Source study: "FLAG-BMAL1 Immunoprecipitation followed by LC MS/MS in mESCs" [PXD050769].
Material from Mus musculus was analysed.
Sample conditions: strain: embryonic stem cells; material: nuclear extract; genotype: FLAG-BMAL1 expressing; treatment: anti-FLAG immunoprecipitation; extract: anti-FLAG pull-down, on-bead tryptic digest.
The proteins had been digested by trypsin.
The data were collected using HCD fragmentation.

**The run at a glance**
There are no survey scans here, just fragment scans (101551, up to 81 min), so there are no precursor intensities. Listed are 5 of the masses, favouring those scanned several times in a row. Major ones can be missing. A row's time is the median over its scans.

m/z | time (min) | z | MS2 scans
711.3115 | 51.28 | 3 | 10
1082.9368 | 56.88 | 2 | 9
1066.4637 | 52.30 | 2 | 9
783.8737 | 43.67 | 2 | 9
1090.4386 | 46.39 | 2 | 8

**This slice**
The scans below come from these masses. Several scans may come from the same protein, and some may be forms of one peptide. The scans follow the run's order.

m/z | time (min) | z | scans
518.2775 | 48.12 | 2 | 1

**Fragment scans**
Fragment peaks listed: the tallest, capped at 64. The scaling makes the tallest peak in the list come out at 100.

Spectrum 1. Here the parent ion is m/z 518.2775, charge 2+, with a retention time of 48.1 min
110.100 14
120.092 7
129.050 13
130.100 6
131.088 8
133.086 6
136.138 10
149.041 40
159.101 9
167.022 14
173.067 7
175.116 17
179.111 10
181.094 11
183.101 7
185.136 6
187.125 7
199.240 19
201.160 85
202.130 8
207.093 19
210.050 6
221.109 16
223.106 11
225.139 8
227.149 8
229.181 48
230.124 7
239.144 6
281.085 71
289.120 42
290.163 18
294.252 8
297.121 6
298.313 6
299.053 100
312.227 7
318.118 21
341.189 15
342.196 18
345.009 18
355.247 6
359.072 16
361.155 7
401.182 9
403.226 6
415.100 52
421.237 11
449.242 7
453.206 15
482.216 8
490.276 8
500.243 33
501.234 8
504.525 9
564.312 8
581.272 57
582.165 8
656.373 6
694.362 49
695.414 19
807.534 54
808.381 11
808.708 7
Peptide candidates:
1) DILIQYDR, probability 85%
Fragment annotation:
581.272: y4
694.362: y5
342.196: b3
175.116: y1
453.206: y3

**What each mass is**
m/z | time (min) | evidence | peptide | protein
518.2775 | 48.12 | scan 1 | DILIQYDR | Rps16